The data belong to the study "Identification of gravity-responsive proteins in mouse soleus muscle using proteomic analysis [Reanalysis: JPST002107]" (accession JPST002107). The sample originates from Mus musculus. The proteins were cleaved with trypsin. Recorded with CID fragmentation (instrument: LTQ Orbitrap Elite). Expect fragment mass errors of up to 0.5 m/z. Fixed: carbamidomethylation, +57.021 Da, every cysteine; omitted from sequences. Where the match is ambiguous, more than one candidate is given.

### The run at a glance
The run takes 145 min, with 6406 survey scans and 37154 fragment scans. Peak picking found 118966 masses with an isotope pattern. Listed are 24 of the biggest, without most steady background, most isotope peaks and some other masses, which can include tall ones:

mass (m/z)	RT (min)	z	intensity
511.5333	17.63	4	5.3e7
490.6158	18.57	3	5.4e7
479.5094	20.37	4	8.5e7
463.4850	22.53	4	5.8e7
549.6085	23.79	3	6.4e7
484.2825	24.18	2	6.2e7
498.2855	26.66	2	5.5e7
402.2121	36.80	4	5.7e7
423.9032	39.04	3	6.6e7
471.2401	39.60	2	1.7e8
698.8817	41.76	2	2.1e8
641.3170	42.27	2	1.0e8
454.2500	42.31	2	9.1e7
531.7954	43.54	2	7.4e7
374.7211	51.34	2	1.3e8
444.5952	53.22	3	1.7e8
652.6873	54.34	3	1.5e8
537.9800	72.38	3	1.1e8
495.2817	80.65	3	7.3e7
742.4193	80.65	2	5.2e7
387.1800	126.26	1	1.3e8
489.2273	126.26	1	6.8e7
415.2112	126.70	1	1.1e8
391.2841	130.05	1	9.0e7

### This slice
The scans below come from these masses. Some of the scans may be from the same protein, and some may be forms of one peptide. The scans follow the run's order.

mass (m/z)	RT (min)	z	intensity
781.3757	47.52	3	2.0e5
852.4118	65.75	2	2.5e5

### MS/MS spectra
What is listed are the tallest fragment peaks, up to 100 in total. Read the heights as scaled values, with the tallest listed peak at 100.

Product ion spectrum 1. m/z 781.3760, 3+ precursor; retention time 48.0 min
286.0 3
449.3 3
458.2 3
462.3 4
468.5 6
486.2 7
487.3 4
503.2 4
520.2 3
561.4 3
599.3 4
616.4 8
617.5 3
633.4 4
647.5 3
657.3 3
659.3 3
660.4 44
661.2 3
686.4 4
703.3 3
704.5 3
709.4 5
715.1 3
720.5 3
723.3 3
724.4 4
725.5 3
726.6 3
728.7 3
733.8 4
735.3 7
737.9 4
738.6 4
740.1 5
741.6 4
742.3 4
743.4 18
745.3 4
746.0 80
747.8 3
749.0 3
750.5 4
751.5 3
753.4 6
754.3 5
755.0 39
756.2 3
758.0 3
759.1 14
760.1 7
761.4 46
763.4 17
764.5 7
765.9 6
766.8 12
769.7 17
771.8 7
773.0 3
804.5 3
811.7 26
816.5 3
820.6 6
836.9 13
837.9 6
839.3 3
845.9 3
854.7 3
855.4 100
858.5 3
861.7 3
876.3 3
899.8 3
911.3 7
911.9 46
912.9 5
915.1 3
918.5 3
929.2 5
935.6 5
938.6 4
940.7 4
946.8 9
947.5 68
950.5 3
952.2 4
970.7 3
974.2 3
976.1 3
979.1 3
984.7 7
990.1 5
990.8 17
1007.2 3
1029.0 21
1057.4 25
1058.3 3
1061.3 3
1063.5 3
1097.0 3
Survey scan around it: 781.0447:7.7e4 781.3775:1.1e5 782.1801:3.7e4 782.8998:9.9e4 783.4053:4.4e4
Assigned peaks: 659.3 y7+; 761.4 y14++; 811.7 y15++ +T; 855.4 y16++ +S; 911.9 y17++ +I; 947.5 y18++ +A; 1029.0 y19++ +Y; 1057.4 y20++ +G; 743.4 y21+++ +N; 286.0 b3+ +NNG; 449.3 b4+ +Y; 520.2 b5+ +A; 633.4 b6+ +I; 720.5 b7+ +S; 918.5 b9+ +TP
Call: NNGYAISTPTSEQ[+0.9840]YRGDGIAAR
How sure: fair, 80%
Protein: 2-oxoisovalerate dehydrogenase subunit alpha, mitochondrial (Bckdha, P50136), if the peptide is right

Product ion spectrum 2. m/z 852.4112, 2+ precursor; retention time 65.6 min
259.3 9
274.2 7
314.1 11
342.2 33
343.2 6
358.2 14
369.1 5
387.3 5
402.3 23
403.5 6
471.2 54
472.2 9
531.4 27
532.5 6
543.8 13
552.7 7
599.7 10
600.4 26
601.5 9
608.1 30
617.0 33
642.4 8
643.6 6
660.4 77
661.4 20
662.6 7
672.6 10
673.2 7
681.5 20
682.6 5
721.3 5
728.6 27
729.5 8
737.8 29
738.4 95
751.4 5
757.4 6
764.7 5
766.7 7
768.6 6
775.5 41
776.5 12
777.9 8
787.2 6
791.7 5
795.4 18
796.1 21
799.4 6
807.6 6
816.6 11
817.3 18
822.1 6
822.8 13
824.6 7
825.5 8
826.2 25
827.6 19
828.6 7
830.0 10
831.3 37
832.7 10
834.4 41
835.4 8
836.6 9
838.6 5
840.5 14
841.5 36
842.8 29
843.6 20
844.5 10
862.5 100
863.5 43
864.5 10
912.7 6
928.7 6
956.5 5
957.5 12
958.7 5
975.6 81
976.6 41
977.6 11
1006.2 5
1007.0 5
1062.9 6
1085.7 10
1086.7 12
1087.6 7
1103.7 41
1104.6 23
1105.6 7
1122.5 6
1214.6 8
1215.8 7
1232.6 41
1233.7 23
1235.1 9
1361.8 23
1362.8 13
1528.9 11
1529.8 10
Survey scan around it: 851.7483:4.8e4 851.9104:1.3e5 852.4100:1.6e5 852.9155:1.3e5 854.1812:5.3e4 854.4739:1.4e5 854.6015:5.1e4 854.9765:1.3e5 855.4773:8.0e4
Assigned peaks: 274.2 y2+ +VR; 402.3 y3+ +K; 531.4 y4+ +E; 660.4 y5+ +E; 775.5 y6+ +D; 862.5 y7+ +S; 975.6 y8+ +L; 1103.7 y9+ +Q; 1232.6 y10+ +E; 617.0 y10++; 1361.8 y11+ +E; 681.5 y11++; 795.4 y13++ +DL; 343.2 b3+ +[+43.0058]-ADL; 472.2 b4+ +E; 642.4 y5-H2O+; 757.4 y6-H2O+; 1085.7 y9-H2O+; 1214.6 y10-H2O+; 608.1 y10-H2O++; 672.6 y11-H2O++; 824.6 b7-H2O+; 825.5 b7-NH3+; 532.5 y4+ iso1; 661.4 y5+ iso1; 776.5 y6+ iso1; 863.5 y7+ iso1; 976.6 y8+ iso1; 1104.6 y9+ iso1; 1215.8 y10-H2O+ iso1; 1233.7 y10+ iso1; 1362.8 y11+ iso1
Call: [+43.0058]-ADLEEQLSDEEKVR
How sure: good, 85%
Protein: F-actin-capping protein subunit alpha-2 (Capza2, P47754)

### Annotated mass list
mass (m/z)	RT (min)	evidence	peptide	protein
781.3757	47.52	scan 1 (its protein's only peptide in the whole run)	NNGYAISTPTSEQ[+0.9840]YRGDGIAAR (uncertain)	Bckdha, if the peptide is right (rests on one peptide)
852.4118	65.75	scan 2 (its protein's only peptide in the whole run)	[+43.0058]-ADLEEQLSDEEKVR	Capza2 (rests on one peptide)